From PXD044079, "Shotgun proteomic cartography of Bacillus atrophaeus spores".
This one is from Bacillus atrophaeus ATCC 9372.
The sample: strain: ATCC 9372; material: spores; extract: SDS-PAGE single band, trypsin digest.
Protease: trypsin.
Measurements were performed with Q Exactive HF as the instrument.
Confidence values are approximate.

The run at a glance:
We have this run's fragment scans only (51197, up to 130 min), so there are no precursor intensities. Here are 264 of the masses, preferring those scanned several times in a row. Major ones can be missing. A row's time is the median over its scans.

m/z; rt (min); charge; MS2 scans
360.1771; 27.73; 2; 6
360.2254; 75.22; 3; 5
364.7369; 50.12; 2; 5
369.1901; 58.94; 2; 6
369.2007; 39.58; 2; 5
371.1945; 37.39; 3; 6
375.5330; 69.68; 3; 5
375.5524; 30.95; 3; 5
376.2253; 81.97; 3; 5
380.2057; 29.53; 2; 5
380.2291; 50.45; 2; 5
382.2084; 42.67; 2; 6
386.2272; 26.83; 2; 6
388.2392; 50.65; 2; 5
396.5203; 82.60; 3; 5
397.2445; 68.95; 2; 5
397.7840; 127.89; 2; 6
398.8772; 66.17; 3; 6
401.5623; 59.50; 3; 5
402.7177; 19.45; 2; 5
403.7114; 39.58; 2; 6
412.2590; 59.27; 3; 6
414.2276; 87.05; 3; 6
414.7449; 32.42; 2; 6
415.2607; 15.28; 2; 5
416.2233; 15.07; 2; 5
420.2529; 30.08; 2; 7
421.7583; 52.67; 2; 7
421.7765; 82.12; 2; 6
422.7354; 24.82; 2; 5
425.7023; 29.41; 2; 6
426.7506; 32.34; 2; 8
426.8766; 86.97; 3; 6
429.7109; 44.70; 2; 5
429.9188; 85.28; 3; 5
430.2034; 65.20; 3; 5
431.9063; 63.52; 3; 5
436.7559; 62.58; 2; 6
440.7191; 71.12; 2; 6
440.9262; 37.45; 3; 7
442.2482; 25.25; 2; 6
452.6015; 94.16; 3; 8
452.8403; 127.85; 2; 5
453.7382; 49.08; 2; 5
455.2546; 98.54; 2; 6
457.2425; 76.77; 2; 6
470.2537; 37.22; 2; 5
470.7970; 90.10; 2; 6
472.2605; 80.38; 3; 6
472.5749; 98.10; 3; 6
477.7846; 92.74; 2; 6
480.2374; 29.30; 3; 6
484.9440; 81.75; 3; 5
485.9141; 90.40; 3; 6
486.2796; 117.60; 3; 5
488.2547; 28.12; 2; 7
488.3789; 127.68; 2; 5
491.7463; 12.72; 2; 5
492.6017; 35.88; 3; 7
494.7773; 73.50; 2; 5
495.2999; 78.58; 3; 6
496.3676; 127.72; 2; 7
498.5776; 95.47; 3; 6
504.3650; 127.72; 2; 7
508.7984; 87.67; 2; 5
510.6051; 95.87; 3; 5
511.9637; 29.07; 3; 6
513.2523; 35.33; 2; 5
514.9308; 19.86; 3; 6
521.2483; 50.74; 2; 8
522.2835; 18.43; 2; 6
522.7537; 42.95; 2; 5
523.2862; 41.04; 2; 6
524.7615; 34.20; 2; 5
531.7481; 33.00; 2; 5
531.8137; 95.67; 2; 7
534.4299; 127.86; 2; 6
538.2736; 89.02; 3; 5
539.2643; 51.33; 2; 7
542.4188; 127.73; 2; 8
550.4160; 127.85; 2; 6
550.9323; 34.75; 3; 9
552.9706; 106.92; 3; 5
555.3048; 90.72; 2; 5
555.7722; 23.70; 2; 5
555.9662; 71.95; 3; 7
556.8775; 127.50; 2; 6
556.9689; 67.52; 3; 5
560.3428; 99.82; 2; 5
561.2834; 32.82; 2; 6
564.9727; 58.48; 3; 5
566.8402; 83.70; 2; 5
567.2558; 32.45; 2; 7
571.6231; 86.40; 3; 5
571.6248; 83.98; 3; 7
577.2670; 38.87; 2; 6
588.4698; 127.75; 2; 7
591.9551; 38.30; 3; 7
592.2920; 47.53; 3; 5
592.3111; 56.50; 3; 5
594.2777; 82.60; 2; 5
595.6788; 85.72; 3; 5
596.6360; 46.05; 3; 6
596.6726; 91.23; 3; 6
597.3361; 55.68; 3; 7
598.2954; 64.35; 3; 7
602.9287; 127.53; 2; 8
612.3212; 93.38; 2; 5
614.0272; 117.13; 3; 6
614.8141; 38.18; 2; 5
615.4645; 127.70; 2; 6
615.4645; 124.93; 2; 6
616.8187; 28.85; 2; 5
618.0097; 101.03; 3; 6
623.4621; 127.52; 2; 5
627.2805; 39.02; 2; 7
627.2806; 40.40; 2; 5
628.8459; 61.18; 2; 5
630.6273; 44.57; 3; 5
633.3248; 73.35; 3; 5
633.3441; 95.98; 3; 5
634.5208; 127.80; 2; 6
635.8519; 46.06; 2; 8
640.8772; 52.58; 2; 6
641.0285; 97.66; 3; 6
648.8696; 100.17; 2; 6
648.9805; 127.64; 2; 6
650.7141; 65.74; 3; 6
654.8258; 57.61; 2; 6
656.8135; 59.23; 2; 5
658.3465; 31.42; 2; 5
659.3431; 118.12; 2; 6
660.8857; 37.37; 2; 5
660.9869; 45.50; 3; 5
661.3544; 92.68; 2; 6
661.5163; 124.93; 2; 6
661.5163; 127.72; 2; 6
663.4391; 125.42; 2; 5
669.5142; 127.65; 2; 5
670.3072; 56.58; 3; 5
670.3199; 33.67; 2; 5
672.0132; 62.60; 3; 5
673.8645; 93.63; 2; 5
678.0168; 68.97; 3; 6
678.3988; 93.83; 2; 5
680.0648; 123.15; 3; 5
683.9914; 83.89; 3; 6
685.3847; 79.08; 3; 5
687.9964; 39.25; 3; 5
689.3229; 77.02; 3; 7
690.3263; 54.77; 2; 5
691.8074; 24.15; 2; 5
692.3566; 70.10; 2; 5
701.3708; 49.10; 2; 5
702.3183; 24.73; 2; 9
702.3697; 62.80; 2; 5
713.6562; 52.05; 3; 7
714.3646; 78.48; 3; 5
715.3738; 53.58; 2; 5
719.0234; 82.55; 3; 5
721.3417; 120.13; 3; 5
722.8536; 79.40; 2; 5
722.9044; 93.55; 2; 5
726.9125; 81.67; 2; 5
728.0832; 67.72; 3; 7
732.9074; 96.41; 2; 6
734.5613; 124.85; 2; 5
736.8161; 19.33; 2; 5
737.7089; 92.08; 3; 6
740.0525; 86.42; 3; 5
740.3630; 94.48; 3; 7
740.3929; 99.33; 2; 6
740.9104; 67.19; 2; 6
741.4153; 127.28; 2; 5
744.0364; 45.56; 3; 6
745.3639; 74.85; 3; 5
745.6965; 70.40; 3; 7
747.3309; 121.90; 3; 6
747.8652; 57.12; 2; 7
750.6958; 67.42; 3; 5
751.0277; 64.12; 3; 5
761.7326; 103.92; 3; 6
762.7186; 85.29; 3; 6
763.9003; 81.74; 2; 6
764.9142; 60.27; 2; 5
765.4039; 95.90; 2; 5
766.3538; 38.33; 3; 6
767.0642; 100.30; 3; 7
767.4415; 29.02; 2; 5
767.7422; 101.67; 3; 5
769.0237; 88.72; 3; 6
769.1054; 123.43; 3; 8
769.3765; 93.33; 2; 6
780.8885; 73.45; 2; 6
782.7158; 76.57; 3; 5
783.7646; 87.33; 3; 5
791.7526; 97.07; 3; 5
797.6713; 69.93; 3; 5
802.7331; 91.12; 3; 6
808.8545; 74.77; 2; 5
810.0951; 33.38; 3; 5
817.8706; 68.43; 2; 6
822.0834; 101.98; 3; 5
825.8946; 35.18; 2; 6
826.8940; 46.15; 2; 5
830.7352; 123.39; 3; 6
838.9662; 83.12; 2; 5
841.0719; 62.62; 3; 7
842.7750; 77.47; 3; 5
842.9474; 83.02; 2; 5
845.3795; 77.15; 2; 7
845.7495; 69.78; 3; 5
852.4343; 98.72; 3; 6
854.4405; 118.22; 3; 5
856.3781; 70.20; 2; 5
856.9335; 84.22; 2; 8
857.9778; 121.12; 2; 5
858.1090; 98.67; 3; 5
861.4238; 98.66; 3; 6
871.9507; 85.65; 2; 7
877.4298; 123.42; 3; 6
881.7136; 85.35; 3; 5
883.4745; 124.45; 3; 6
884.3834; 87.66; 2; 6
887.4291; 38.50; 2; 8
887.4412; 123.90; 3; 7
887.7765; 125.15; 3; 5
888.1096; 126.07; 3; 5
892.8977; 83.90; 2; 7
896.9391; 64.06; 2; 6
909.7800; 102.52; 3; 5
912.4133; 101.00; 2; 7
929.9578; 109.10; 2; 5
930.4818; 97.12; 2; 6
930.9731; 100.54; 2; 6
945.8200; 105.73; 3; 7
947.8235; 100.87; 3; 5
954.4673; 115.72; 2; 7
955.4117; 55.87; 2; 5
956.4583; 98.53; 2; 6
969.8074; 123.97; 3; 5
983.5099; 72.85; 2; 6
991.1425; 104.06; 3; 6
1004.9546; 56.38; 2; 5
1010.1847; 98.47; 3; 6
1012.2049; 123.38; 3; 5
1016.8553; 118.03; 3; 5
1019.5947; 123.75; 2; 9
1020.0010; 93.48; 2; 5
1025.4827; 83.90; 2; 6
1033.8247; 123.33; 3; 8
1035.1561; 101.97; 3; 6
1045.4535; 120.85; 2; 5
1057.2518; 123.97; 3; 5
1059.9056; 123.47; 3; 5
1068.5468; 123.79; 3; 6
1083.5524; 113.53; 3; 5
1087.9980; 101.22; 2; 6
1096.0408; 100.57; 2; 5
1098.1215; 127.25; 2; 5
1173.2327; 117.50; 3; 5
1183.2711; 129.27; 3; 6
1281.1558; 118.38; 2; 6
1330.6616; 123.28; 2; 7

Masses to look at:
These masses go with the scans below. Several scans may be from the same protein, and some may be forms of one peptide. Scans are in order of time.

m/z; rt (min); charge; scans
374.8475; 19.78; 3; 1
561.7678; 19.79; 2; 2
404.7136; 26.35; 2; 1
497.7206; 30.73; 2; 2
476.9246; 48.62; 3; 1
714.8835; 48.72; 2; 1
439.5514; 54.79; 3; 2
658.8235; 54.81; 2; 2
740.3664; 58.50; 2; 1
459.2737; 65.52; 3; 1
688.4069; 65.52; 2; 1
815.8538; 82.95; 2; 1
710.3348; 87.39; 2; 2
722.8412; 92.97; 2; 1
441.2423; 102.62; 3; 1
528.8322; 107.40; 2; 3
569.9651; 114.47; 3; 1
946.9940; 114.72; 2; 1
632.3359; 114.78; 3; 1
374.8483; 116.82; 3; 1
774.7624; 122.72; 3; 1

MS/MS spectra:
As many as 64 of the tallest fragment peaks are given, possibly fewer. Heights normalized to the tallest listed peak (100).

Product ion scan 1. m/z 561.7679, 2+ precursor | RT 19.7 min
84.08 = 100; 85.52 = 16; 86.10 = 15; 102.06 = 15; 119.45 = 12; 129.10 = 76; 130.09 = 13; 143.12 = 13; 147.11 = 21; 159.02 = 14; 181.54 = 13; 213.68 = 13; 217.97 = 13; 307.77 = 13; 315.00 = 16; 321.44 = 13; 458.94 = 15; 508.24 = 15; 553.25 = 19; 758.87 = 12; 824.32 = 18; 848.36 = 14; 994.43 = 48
Assigned peaks:
147.11: y_1 +K
824.32: y_6
994.43: y_8 +GI
848.36: b_7
129.10: y_1-H2O
130.09: y_1-NH3
553.25: precursor-NH3++
84.08: K-NH3 immonium
86.10: L/I immonium
102.06: E immonium
Rank 1: KGIEMC[Carbamidomethyl]EQK (prob. 99%)
Protein: YugK (BATR1942_13525, A0ABM5M0D3)

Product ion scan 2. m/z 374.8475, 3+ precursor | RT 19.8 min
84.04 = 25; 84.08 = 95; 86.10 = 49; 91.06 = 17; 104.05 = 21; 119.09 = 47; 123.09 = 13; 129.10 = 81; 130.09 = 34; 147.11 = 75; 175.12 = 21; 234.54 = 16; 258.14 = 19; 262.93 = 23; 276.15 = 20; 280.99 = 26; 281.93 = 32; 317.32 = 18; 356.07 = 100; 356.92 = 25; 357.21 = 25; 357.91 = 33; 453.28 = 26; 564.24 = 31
Assigned peaks:
147.11: y_1 +K
564.24: y_4 +C[Carbamidomethyl]EQ
129.10: y_1-H2O
130.09: y_1-NH3
258.14: y_2-NH3
84.04: E-H2O immonium
84.08: K-NH3 immonium
86.10: L/I immonium
104.05: M immonium
Rank 1: KGIEMC[Carbamidomethyl]EQK (prob. 90%)
Protein: YugK (BATR1942_13525, A0ABM5M0D3)

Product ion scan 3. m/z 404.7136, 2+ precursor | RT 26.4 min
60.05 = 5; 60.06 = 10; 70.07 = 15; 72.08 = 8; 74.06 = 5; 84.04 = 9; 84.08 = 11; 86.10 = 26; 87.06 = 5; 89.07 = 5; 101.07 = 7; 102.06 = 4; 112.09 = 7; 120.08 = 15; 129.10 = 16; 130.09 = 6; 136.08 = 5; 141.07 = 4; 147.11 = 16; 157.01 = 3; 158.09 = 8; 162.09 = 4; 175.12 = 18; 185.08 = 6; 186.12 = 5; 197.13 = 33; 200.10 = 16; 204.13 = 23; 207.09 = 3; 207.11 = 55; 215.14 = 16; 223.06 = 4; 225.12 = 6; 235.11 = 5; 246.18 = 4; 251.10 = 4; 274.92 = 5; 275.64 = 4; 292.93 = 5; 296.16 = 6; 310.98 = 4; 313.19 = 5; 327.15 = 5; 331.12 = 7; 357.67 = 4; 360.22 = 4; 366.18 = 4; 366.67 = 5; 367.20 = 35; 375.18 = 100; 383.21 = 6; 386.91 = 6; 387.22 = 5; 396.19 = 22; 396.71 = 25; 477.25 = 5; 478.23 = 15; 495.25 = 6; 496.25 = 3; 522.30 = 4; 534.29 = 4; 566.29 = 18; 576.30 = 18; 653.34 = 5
Assigned peaks:
147.11: y_1 +K
204.13: y_2 +G
367.20: y_3 +Y
495.25: y_4 +Q
566.29: y_5 +A
129.10: y_1-H2O
130.09: y_1-NH3
186.12: y_2-H2O
477.25: y_4-H2O
478.23: y_4-NH3
225.12: b_2-H2O
296.16: b_3-H2O
102.06: a_1
215.14: a_2
396.19: precursor-NH3++
313.19: internal-LAQ
84.04: E-H2O immonium
84.08: K-NH3 immonium
86.10: L/I immonium
101.07: Q immonium
136.08: Y immonium
Rank 1: ELAQYGK (prob. 99%)
Protein: YugK (BATR1942_13525, A0ABM5M0D3)

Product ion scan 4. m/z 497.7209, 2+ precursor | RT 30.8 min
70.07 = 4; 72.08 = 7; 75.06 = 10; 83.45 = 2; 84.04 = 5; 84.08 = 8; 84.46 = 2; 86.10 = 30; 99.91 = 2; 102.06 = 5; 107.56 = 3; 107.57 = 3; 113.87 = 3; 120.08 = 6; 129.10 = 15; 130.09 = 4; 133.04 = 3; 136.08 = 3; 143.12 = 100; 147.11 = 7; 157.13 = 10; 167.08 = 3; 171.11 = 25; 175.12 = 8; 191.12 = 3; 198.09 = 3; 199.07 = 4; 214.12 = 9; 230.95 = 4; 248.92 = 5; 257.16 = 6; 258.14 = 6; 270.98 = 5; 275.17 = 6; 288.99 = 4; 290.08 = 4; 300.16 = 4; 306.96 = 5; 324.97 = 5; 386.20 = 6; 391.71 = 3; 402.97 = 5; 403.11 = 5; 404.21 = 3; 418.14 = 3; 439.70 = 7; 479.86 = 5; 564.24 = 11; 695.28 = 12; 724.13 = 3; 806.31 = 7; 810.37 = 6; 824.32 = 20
Assigned peaks:
147.11: y_1 +K
275.17: y_2 +Q
404.21: y_3 +E
564.24: y_4 +C[Carbamidomethyl]
695.28: y_5 +M
824.32: y_6 +E
171.11: b_2 +GI
300.16: b_3 +E
129.10: y_1-H2O
130.09: y_1-NH3
257.16: y_2-H2O
258.14: y_2-NH3
386.20: y_3-H2O
806.31: y_6-H2O
143.12: a_2
290.08: internal-C[Carbamidomethyl]E
418.14: internal-C[Carbamidomethyl]EQ
84.04: E-H2O immonium
84.08: K-NH3 immonium
86.10: L/I immonium
102.06: E immonium
133.04: C(cam) immonium
Rank 1: GIEMC[Carbamidomethyl]EQK (prob. 99%)
Protein: YugK (BATR1942_13525, A0ABM5M0D3)

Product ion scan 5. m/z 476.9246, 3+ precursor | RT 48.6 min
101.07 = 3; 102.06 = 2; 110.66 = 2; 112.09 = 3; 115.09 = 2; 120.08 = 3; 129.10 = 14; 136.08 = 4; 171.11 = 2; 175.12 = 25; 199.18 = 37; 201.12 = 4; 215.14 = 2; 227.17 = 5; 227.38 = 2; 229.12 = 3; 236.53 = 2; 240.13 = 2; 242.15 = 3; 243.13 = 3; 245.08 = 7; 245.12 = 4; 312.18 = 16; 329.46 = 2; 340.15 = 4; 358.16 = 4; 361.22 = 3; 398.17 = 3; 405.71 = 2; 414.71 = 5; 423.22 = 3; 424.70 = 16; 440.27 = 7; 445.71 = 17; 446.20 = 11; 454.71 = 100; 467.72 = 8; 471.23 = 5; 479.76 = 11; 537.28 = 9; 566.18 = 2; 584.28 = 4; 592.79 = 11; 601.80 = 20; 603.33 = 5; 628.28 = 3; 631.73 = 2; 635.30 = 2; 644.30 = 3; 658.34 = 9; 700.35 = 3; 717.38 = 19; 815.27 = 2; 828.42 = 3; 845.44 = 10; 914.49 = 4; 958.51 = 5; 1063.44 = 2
Assigned peaks:
175.12: y_1 +R
312.18: y_2 +H
440.27: y_3 +K
603.33: y_4 +Y
717.38: y_5 +N
845.44: y_6 +Q
423.22: y_6++
958.51: y_7 +L
479.76: y_7++
537.28: y_8++ +D
601.80: y_9++ +E
658.34: y_10++ +L
227.17: b_2 +LL
700.35: y_5-NH3
828.42: y_6-NH3
414.71: y_6-NH3++
592.79: y_9-H2O++
199.18: a_2
201.12: internal-DL-CO
215.14: internal-LE-CO
229.12: internal-DL
242.15: internal-LQ
243.13: internal-LE
245.08: internal-ED
340.15: internal-LED-H2O
358.16: internal-LED
101.07: Q immonium
102.06: E immonium
112.09: R-NH3 immonium
136.08: Y immonium
Rank 1: LLEDLQNYKHR (prob. 99%)
Protein: YugK (BATR1942_13525, A0ABM5M0D3)

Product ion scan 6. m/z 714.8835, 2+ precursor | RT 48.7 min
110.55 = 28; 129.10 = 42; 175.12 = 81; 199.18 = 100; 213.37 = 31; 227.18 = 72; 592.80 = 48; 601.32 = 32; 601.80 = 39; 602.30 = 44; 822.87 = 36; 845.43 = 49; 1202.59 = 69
The same neutral mass as scan 5, at another charge and at about the same time. Recurring here: scan 5's b_2, y_1, y_6 and y_9++.
Assigned peaks:
175.12: y_1 +R
845.43: y_6
1202.59: y_9 +EDL
601.80: y_9++
227.18: b_2 +LL
592.80: y_9-H2O++
199.18: a_2
602.30: y_9++ isotope
Rank 1: LLEDLQNYKHR (prob. 90%)
Protein: YugK (BATR1942_13525, A0ABM5M0D3)

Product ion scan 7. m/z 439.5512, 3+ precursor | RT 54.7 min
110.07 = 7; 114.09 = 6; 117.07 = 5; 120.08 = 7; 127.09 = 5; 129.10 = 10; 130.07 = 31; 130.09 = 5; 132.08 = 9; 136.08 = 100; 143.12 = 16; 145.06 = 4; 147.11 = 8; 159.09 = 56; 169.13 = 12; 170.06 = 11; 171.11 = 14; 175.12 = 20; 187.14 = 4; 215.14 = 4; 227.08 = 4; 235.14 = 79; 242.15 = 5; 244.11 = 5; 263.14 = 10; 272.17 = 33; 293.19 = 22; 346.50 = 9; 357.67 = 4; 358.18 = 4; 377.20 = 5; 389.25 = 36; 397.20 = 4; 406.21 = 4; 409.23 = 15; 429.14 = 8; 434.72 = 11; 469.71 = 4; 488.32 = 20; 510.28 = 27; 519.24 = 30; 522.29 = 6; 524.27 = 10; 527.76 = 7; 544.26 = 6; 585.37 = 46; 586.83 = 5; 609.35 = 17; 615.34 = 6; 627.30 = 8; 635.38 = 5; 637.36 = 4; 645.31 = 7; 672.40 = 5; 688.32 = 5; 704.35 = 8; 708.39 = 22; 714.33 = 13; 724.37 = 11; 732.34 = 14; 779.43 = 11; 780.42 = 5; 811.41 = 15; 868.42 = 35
Assigned peaks:
175.12: y_1 +R
272.17: y_2 +P
409.23: y_3 +H
510.28: y_4 +T
609.35: y_5 +V
724.37: y_6 +D
811.41: y_7 +S
406.21: y_7++
868.42: y_8 +G
434.72: y_8++
527.76: y_9++ +W
263.14: b_2 +YV
397.20: y_7-H2O++
519.24: y_9-NH3++
235.14: a_2
244.11: internal-WG
110.07: H immonium
136.08: Y immonium
159.09: W immonium
Rank 1: YVWGSDVTHPR (prob. 99%)
Protein: YugK (BATR1942_13525, A0ABM5M0D3)
Looks chimeric with: SGGRWTSPVTIR, charge 3, m/z 439.57; its peaks: b_2 145.06, y_3 389.25, y_4 488.32, b_5 544.26, y_5 585.37, b_6 645.31, y_6 672.40, b_7 732.34

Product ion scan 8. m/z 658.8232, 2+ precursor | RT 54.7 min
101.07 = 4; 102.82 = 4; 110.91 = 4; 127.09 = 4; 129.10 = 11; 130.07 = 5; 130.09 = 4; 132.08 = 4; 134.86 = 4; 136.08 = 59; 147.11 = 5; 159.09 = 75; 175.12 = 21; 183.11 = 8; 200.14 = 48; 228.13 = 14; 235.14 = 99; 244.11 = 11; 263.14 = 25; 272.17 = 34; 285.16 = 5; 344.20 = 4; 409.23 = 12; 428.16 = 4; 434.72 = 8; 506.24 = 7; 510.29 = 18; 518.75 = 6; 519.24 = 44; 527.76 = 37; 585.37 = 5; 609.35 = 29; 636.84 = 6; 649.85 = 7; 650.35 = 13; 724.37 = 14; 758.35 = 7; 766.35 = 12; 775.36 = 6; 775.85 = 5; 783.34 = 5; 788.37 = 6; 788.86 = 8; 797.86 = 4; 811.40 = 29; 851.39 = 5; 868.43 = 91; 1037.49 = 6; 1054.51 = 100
Same neutral mass as scan 7, in a different charge state and at about the same time. Recurring here: that scan's y_2, y_3, y_5, y_6, y_7, y_8, y_8++ and y_9++.
Assigned peaks:
175.12: y_1 +R
272.17: y_2 +P
409.23: y_3 +H
609.35: y_5 +VT
724.37: y_6 +D
811.40: y_7 +S
868.43: y_8 +G
434.72: y_8++
1054.51: y_9 +W
527.76: y_9++
263.14: b_2 +YV
506.24: b_4 +WG
1037.49: y_9-NH3
518.75: y_9-H2O++
519.24: y_9-NH3++
235.14: a_2
244.11: internal-WG
136.08: Y immonium
159.09: W immonium
Rank 1: YVWGSDVTHPR (prob. 99%)
Protein: YugK (BATR1942_13525, A0ABM5M0D3)

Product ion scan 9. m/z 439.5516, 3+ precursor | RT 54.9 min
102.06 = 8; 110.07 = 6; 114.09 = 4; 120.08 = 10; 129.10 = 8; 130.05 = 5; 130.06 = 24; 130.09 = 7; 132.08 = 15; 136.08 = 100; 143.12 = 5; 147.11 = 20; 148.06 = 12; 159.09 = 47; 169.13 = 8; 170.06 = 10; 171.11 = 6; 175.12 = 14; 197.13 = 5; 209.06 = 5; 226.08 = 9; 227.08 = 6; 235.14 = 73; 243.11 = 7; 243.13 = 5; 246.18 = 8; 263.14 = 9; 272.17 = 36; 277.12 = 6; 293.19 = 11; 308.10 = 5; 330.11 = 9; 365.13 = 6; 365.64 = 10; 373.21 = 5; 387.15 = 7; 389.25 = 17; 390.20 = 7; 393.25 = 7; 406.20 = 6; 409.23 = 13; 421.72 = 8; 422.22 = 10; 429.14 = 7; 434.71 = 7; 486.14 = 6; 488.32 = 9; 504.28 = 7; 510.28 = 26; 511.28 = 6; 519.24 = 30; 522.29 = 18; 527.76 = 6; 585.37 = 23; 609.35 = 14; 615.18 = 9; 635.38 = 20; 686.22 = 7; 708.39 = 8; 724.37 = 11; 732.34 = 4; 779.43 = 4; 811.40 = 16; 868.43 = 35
Same neutral mass as scan 8, in a different charge state and at about the same time. The peaks in common include scan 8's y_2, y_3, y_5, y_6, y_7, y_8, y_8++ and y_9++.
Assigned peaks:
175.12: y_1 +R
272.17: y_2 +P
409.23: y_3 +H
510.28: y_4 +T
609.35: y_5 +V
724.37: y_6 +D
811.40: y_7 +S
406.20: y_7++
868.43: y_8 +G
434.71: y_8++
527.76: y_9++ +W
263.14: b_2 +YV
519.24: y_9-NH3++
235.14: a_2
110.07: H immonium
136.08: Y immonium
159.09: W immonium
Rank 1: YVWGSDVTHPR (prob. 99%)
Protein: YugK (BATR1942_13525, A0ABM5M0D3)

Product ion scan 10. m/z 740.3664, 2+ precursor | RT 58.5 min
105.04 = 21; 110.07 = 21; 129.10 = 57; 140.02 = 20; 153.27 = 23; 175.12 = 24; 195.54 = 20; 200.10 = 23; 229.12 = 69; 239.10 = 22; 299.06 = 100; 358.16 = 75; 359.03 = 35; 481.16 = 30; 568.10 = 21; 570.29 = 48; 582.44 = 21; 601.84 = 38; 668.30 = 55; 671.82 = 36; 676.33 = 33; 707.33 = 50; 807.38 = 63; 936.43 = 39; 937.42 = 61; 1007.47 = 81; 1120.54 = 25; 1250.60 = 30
Assigned peaks: none made
Rank 1: no confident match

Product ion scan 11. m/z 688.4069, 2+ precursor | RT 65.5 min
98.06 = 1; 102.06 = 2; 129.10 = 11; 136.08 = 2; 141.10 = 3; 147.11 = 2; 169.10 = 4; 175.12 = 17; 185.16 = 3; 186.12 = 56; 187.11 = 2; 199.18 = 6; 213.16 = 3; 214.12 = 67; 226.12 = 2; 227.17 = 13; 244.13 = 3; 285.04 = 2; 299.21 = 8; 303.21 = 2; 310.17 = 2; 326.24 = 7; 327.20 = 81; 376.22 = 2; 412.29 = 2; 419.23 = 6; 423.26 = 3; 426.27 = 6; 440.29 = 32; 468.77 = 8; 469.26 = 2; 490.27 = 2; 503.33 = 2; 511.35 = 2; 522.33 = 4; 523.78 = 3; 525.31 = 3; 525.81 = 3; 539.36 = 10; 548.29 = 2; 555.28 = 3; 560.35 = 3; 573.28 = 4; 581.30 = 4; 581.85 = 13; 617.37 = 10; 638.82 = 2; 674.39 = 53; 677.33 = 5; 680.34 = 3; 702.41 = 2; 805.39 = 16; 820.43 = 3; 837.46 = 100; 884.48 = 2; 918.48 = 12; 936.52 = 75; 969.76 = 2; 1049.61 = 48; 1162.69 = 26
Assigned peaks:
175.12: y_1 +R
303.21: y_2 +K
503.33: y_4 +SI
560.35: y_5 +G
617.37: y_6 +G
674.39: y_7 +G
837.46: y_8 +Y
419.23: y_8++
936.52: y_9 +V
468.77: y_9++
1049.61: y_10 +L
525.31: y_10++
1162.69: y_11 +L
581.85: y_11++
214.12: b_2 +NV
327.20: b_3 +L
440.29: b_4 +L
539.36: b_5 +V
820.43: y_8-NH3
310.17: b_3-NH3
423.26: b_4-NH3
522.33: b_5-NH3
186.12: a_2
299.21: a_3
412.29: a_4
185.16: internal-VL-CO
199.18: internal-LL-CO
213.16: internal-VL
227.17: internal-LL
326.24: internal-VLL
376.22: internal-LVY
136.08: Y immonium
525.81: y_10++ isotope
Rank 1: NVLLVYGGGSIKR (prob. 99%)
Protein: YugK (BATR1942_13525, A0ABM5M0D3)
Looks chimeric with: TDDKIQELMER, charge 2, m/z 689.34; its peaks: y_4 548.29, b_5 573.28, y_5 677.33, y_6 805.39

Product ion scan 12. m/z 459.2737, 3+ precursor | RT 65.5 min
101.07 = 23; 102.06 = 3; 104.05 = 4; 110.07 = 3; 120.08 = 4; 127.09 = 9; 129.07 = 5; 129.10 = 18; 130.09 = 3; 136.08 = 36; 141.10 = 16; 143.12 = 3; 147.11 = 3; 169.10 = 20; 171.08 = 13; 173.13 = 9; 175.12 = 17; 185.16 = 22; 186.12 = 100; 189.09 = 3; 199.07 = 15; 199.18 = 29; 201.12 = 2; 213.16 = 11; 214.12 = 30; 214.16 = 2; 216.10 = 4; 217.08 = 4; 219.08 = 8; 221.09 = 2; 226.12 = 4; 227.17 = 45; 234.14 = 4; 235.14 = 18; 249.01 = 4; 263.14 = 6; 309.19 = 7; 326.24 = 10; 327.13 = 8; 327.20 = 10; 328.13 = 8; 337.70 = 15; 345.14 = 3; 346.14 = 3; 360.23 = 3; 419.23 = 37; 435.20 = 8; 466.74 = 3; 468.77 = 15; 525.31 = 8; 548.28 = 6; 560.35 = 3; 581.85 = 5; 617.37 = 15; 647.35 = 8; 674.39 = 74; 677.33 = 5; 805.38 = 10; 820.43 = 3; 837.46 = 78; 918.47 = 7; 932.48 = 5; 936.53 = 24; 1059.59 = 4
Same neutral mass as scan 11, in a different charge state and at about the same time. The peaks in common include that scan's y_6, y_7, y_8, y_8++, y_9, y_9++, y_10++ and y_11++.
Assigned peaks:
175.12: y_1 +R
560.35: y_5
617.37: y_6 +G
309.19: y_6++
674.39: y_7 +G
337.70: y_7++
837.46: y_8 +Y
419.23: y_8++
936.53: y_9 +V
468.77: y_9++
525.31: y_10++ +L
581.85: y_11++ +L
214.12: b_2 +NV
327.20: b_3 +L
820.43: y_8-NH3
186.12: a_2
173.13: internal-SI-CO
185.16: internal-VL-CO
199.18: internal-LL-CO
201.12: internal-SI
213.16: internal-VL
221.09: internal-YG
227.17: internal-LL
235.14: internal-VY-CO
263.14: internal-VY
326.24: internal-VLL
136.08: Y immonium
Rank 1: NVLLVYGGGSIKR (prob. 99%)
Protein: YugK (BATR1942_13525, A0ABM5M0D3)
Looks chimeric with: TDDKIQELMER, charge 3, m/z 459.89; its peaks: b_2 217.08, y_3 435.20, y_4 548.28, y_5 677.33, y_6 805.38, y_7 918.47

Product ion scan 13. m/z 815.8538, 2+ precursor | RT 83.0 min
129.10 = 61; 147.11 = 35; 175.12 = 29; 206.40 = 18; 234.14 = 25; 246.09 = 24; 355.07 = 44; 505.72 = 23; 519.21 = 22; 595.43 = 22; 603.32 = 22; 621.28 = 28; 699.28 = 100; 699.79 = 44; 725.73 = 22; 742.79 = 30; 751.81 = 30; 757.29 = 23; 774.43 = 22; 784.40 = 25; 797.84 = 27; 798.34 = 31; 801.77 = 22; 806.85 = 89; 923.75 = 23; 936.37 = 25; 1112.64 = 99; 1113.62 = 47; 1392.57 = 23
Assigned peaks: none made
Rank 1: unassigned

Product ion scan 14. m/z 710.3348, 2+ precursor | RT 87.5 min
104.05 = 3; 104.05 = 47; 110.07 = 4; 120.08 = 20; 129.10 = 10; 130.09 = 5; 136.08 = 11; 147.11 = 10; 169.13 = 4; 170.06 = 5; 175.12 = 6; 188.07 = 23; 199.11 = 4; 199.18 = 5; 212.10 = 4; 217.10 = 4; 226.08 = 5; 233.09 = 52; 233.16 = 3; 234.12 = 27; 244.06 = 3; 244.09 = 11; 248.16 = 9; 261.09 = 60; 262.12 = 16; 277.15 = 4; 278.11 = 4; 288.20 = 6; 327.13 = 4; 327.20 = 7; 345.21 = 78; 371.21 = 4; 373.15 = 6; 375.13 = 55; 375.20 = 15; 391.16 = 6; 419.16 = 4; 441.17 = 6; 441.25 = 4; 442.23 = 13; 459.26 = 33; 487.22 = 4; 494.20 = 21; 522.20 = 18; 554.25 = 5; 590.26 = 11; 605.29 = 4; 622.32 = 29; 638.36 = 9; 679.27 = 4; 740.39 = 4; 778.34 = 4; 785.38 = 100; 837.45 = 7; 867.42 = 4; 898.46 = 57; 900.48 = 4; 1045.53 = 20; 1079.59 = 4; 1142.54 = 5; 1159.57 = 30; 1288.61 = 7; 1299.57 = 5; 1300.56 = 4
Assigned peaks:
147.11: y_1 +K
248.16: y_2 +T
345.21: y_3 +P
459.26: y_4 +N
622.32: y_5 +Y
785.38: y_6 +Y
898.46: y_7 +I
1045.53: y_8 +F
1159.57: y_9 +N
1288.61: y_10 +E
261.09: b_2 +ME
375.13: b_3 +N
522.20: b_4 +F
129.10: y_1-H2O
130.09: y_1-NH3
327.20: y_3-H2O
441.25: y_4-H2O
442.23: y_4-NH3
605.29: y_5-NH3
1142.54: y_9-NH3
233.09: a_2
494.20: a_4
199.11: internal-PT
212.10: internal-NP
226.08: internal-EN-H2O
234.12: internal-NF-CO
244.09: internal-EN
262.12: internal-NF
277.15: internal-IY
278.11: internal-YN
327.13: internal-YY
373.15: internal-ENF-H2O
375.20: internal-NFI
391.16: internal-ENF
441.17: internal-YYN
104.05: M immonium
120.08: F immonium
136.08: Y immonium
Rank 1: MENFIYYNPTK (prob. 99%)
Protein: YugK (BATR1942_13525, A0ABM5M0D3)

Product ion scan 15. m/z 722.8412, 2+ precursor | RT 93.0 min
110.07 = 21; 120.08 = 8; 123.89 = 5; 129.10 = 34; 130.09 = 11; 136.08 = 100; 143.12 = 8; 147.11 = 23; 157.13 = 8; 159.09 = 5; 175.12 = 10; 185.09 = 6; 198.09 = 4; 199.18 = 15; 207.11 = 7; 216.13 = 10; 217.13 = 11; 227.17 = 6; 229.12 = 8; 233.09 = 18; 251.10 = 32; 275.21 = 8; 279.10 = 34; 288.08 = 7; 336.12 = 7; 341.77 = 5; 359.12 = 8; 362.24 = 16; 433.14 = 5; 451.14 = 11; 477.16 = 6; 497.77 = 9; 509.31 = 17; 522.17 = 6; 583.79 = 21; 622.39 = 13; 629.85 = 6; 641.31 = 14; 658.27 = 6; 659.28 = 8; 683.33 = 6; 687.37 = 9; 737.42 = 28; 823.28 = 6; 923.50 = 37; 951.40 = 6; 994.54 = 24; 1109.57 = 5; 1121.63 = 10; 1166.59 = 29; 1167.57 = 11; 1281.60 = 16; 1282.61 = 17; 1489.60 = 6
Assigned peaks:
147.11: y_1 +K
275.21: y_2 +K
362.24: y_3 +S
509.31: y_4 +F
622.39: y_5 +I
737.42: y_6 +D
923.50: y_7 +W
994.54: y_8 +A
497.77: y_8++
1109.57: y_9 +D
1166.59: y_10 +G
583.79: y_10++
1281.60: y_11 +D
641.31: y_11++
279.10: b_2 +YD
336.12: b_3 +G
451.14: b_4 +D
522.17: b_5 +A
823.28: b_7 +WD
129.10: y_1-H2O
130.09: y_1-NH3
433.14: b_4-H2O
251.10: a_2
216.13: internal-SK
229.12: internal-DI
288.08: internal-DGD
359.12: internal-DGDA
120.08: F immonium
136.08: Y immonium
159.09: W immonium
1282.61: y_11 isotope
Rank 1: YDGDAWDIFSKK (prob. 99%)
Protein: YugK (BATR1942_13525, A0ABM5M0D3)

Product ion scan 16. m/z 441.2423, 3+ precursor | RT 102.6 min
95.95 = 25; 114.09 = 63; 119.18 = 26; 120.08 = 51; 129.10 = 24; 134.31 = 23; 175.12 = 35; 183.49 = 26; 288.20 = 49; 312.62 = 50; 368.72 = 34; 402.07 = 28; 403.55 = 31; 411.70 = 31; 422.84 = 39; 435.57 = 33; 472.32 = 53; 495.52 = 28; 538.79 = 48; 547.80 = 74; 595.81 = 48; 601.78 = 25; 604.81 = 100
Assigned peaks:
175.12: y_1 +R
288.20: y_2 +L
472.32: y_4 +AI
547.80: y_9++
604.81: y_10++ +N
403.55: y_10+++
312.62: b_5++
538.79: y_9-H2O++
595.81: y_10-H2O++
435.57: precursor-NH3+++
Rank 1: LNKDDILAILR + a calcium ion in place of two protons (+37.947 Da) (site open) (prob. 90%)
Protein: YugK (BATR1942_13525, A0ABM5M0D3)

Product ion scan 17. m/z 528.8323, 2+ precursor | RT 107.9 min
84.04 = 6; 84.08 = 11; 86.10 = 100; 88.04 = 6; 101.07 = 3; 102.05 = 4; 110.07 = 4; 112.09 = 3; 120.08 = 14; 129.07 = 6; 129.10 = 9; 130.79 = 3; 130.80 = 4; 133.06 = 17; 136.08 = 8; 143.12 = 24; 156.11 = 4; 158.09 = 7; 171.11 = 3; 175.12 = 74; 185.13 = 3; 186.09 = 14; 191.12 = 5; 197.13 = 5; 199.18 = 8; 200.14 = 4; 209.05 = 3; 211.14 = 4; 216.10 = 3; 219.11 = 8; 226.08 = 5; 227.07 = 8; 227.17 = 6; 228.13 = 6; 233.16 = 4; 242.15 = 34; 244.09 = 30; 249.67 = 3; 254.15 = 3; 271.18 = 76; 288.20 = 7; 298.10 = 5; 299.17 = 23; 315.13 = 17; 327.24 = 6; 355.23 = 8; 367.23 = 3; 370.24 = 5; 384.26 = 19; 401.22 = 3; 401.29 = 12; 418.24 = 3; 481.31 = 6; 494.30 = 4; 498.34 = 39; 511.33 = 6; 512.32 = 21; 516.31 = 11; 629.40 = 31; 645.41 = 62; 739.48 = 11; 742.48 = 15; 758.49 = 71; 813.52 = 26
Assigned peaks:
175.12: y_1 +R
288.20: y_2 +I
401.29: y_3 +I
498.34: y_4 +P
645.41: y_5 +F
758.49: y_6 +I
129.07: b_2 +AG
186.09: b_3 +G
299.17: b_4 +I
271.18: y_2-NH3
384.26: y_3-NH3
481.31: y_4-NH3
101.07: a_2
158.09: a_3
143.12: internal-GI-CO
171.11: internal-GI
199.18: internal-II-CO
211.14: internal-PI
227.17: internal-II
228.13: internal-GGI
86.10: L/I immonium
112.09: R-NH3 immonium
120.08: F immonium
Rank 1: AGGIIFPIIR (prob. 99%)
Protein: 2-oxoglutarate/malate transporter (BATR1942_01370, A0ABM5LTX7)
Looks chimeric with: DQAILDIIR, charge 2, m/z 528.81; its peaks: b_2 244.09, b_3 315.13, y_4 516.31, y_5 629.40, y_6 742.48, y_7 813.52

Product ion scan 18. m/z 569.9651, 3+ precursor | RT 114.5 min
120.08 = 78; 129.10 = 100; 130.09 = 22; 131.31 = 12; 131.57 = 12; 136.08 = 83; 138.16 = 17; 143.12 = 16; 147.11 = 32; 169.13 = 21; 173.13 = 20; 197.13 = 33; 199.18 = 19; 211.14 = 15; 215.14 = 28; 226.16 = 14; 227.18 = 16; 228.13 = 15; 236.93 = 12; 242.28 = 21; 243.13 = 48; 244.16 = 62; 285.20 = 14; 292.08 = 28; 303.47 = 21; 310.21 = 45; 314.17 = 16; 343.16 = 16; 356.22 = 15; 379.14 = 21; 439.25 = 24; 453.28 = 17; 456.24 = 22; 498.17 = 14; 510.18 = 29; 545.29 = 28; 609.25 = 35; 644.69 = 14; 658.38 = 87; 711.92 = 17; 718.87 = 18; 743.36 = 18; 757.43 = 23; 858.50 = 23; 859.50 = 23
Assigned peaks:
147.11: y_1 +K
244.16: y_2 +P
545.29: y_5 +ETA
658.38: y_6 +I
858.50: y_8 +TV
292.08: b_2 +MC[Carbamidomethyl]
510.18: b_4 +FA
609.25: b_5 +V
129.10: y_1-H2O
130.09: y_1-NH3
226.16: y_2-H2O
379.14: internal-C[Carbamidomethyl]FA
120.08: F immonium
859.50: y_8 isotope
Rank 1: MC[Carbamidomethyl]FAVLQTVIETAPK (prob. 99%)
Protein: YugK (BATR1942_13525, A0ABM5M0D3)

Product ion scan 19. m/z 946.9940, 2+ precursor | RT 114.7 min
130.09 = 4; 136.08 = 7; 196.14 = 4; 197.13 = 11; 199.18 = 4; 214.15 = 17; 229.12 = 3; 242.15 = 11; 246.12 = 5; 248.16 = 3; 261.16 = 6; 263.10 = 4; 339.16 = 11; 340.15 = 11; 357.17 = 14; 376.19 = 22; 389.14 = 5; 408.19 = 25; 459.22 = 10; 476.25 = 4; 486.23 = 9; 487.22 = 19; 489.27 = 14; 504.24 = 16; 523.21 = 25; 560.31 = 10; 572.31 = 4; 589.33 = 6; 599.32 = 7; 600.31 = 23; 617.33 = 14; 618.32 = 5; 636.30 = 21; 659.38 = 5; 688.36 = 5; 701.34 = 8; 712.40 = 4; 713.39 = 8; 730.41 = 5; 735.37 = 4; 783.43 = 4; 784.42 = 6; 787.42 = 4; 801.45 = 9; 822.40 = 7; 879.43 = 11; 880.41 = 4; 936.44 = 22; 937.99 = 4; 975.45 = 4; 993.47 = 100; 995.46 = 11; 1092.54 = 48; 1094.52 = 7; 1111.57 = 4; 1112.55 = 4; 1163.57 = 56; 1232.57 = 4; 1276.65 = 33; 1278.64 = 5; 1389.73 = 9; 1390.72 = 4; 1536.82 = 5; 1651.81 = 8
Assigned peaks:
248.16: y_2 +TK
408.19: y_3 +C[Carbamidomethyl]
523.21: y_4 +D
636.30: y_5 +I
735.37: y_6 +V
822.40: y_7 +S
879.43: y_8 +G
936.44: y_9 +G
993.47: y_10 +G
1092.54: y_11 +V
1163.57: y_12 +A
1276.65: y_13 +L
1389.73: y_14 +L
1536.82: y_15 +F
1651.81: y_16 +D
242.15: b_2 +QI
357.17: b_3 +D
504.24: b_4 +F
617.33: b_5 +L
730.41: b_6 +L
801.45: b_7 +A
130.09: y_1-NH3
975.45: y_10-H2O
339.16: b_3-H2O
340.15: b_3-NH3
486.23: b_4-H2O
487.22: b_4-NH3
599.32: b_5-H2O
600.31: b_5-NH3
712.40: b_6-H2O
713.39: b_6-NH3
783.43: b_7-H2O
784.42: b_7-NH3
214.15: a_2
476.25: a_4
589.33: a_5
937.99: precursor-H2O++
229.12: internal-ID
261.16: internal-FL
263.10: internal-DF
376.19: internal-IDF
489.27: internal-IDFL
Rank 1: QIDFLLAVGGGSVIDC[Carbamidomethyl]TK (prob. 99%)
Protein: YugK (BATR1942_13525, A0ABM5M0D3)

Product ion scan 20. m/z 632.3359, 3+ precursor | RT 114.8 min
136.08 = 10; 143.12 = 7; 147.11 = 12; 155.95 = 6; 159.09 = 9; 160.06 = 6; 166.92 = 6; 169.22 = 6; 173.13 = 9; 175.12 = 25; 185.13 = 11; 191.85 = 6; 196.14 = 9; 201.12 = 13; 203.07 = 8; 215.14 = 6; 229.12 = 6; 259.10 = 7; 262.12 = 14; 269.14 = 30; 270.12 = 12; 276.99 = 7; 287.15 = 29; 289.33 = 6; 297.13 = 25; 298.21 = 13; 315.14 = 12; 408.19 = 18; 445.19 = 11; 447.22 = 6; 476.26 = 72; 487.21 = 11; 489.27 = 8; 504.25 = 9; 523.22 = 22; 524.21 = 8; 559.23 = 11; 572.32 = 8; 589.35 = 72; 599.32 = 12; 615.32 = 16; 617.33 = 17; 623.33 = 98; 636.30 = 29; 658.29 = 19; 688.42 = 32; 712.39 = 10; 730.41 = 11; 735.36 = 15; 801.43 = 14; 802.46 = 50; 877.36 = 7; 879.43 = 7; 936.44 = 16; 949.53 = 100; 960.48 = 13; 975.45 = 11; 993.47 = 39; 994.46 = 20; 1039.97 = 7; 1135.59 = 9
Assigned peaks:
147.11: y_1 +K
408.19: y_3 +C[Carbamidomethyl]T
523.22: y_4 +D
262.12: y_4++
636.30: y_5 +I
735.36: y_6 +V
879.43: y_8 +GS
936.44: y_9 +G
993.47: y_10 +G
504.25: b_4
617.33: b_5 +L
730.41: b_6 +L
975.45: y_10-H2O
487.21: b_4-NH3
599.32: b_5-H2O
259.10: internal-GGGS
298.21: internal-LLA
489.27: internal-IDFL
Rank 1: QIDFLLAVGGGSVIDC[Carbamidomethyl]TK selected as M+2 (prob. 99%)
Protein: YugK (BATR1942_13525, A0ABM5M0D3)

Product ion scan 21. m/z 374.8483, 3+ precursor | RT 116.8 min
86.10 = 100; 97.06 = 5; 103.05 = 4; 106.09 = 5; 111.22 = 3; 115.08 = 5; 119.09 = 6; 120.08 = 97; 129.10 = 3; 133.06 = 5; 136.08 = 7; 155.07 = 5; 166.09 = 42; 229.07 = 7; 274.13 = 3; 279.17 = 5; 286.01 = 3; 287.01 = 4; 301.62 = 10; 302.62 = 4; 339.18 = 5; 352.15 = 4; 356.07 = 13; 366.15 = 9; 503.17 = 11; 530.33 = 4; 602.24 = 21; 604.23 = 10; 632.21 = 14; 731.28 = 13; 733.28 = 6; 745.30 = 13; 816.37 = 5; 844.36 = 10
Assigned peaks:
129.10: y_1-H2O
86.10: L/I immonium
Rank 1: KGIEMC[Carbamidomethyl]EQK (prob. 60%); or something else (prob. 40%)
Protein: YugK (BATR1942_13525, A0ABM5M0D3), if the peptide is right

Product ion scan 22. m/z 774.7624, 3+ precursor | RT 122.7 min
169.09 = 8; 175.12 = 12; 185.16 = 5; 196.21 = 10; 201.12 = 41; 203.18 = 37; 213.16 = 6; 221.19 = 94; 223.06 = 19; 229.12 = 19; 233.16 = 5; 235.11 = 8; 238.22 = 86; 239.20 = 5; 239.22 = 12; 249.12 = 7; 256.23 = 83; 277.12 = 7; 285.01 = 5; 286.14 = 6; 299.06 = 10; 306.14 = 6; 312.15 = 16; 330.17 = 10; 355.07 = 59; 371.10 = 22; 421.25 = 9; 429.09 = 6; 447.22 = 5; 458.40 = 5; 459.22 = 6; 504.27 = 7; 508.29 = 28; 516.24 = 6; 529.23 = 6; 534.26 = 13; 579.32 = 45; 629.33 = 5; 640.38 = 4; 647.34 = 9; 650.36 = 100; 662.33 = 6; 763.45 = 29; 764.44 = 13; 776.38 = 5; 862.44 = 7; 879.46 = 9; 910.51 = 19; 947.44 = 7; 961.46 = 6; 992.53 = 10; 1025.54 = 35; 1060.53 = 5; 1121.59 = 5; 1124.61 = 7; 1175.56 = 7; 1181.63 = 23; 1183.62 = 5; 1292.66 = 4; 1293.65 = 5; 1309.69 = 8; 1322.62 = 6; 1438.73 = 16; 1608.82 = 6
Assigned peaks: none made
Rank 1: no peptide assigned

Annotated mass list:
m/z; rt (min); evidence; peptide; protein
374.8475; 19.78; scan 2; KGIEMC[Carbamidomethyl]EQK; YugK (A0ABM5M0D3)
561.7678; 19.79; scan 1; KGIEMC[Carbamidomethyl]EQK; YugK (A0ABM5M0D3)
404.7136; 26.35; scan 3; ELAQYGK; YugK (A0ABM5M0D3)
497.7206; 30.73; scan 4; GIEMC[Carbamidomethyl]EQK; YugK (A0ABM5M0D3)
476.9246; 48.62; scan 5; LLEDLQNYKHR; YugK (A0ABM5M0D3)
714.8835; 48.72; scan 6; LLEDLQNYKHR; YugK (A0ABM5M0D3)
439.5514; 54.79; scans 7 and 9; YVWGSDVTHPR; YugK (A0ABM5M0D3)
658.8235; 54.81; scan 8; YVWGSDVTHPR; YugK (A0ABM5M0D3)
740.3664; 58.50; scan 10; unassigned; -
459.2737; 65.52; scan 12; NVLLVYGGGSIKR; YugK (A0ABM5M0D3)
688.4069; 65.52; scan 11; NVLLVYGGGSIKR; YugK (A0ABM5M0D3)
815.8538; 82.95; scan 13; unassigned; -
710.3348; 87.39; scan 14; MENFIYYNPTK; YugK (A0ABM5M0D3)
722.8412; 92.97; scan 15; YDGDAWDIFSKK; YugK (A0ABM5M0D3)
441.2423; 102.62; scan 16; LNKDDILAILR with a calcium ion in place of two protons (+37.947 Da); the site is not settled; YugK (A0ABM5M0D3)
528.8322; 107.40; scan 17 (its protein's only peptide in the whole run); AGGIIFPIIR; 2-oxoglutarate/malate transporter (A0ABM5LTX7) (rests on one peptide)
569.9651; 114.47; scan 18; MC[Carbamidomethyl]FAVLQTVIETAPK; YugK (A0ABM5M0D3)
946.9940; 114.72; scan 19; QIDFLLAVGGGSVIDC[Carbamidomethyl]TK; YugK (A0ABM5M0D3)
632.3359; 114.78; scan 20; QIDFLLAVGGGSVIDC[Carbamidomethyl]TK selected as M+2; YugK (A0ABM5M0D3)
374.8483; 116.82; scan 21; KGIEMC[Carbamidomethyl]EQK (uncertain); YugK (A0ABM5M0D3), if the peptide is right
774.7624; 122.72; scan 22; unassigned; -

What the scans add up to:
- Scans 1, 2, 3, 4, 5, 6, 7, 8, 9, 11, 12, 14, 15, 16, 18, 19 and 20: 11 peptides of YugK (BATR1942_13525, A0ABM5M0D3). These scans cover residues 1-11, 25-44, 79-105, 113-124, 161-171, 216-241 and 377-387 of its 390 residues. Scan 21 may belong here too.